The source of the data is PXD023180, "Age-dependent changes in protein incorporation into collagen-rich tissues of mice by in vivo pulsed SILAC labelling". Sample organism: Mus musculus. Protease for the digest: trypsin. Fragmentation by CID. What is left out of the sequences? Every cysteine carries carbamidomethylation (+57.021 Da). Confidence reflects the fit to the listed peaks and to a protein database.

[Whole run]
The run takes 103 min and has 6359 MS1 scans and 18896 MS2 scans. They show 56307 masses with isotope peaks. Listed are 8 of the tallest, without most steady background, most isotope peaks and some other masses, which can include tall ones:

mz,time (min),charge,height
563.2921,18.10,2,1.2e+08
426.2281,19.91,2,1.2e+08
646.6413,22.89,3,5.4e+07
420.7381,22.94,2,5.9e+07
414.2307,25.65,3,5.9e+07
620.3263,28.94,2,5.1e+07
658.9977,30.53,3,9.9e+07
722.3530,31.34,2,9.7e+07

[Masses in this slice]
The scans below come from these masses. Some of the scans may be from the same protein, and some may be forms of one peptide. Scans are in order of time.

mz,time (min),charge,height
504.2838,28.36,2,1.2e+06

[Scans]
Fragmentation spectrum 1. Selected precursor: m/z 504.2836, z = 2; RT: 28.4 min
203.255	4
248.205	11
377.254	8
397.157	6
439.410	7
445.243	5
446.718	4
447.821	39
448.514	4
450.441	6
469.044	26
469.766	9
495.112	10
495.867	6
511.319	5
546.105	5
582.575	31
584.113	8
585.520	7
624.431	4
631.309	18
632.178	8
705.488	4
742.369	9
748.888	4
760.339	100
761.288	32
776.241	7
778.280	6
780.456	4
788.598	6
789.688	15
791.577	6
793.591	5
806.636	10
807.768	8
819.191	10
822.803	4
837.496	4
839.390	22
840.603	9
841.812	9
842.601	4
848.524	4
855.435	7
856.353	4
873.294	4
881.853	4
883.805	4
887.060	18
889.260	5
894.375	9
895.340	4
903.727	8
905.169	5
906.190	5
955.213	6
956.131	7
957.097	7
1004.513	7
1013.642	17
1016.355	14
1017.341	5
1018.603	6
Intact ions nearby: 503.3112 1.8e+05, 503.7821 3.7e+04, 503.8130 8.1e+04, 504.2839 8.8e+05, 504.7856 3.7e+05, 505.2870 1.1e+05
Fragment assignments: y3 +YEK(+6.02) (445.243), y4 +W (631.309), y5 +E (760.339), b2 +IK(+6.02) (248.205), b3 +E (377.254), b6 +WYE (855.435), y5-H2O (742.369)
Candidate: IK(+6.02)EWYEK(+6.02)
Posterior probability: 0.99
Other possibilities: none
Protein: Keratin, type I cytoskeletal 10 (Krt10, P02535) (or a close relative)

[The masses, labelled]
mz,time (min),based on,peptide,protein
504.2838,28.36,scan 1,IK(+6.02)EWYEK(+6.02),Krt10 (or a close relative)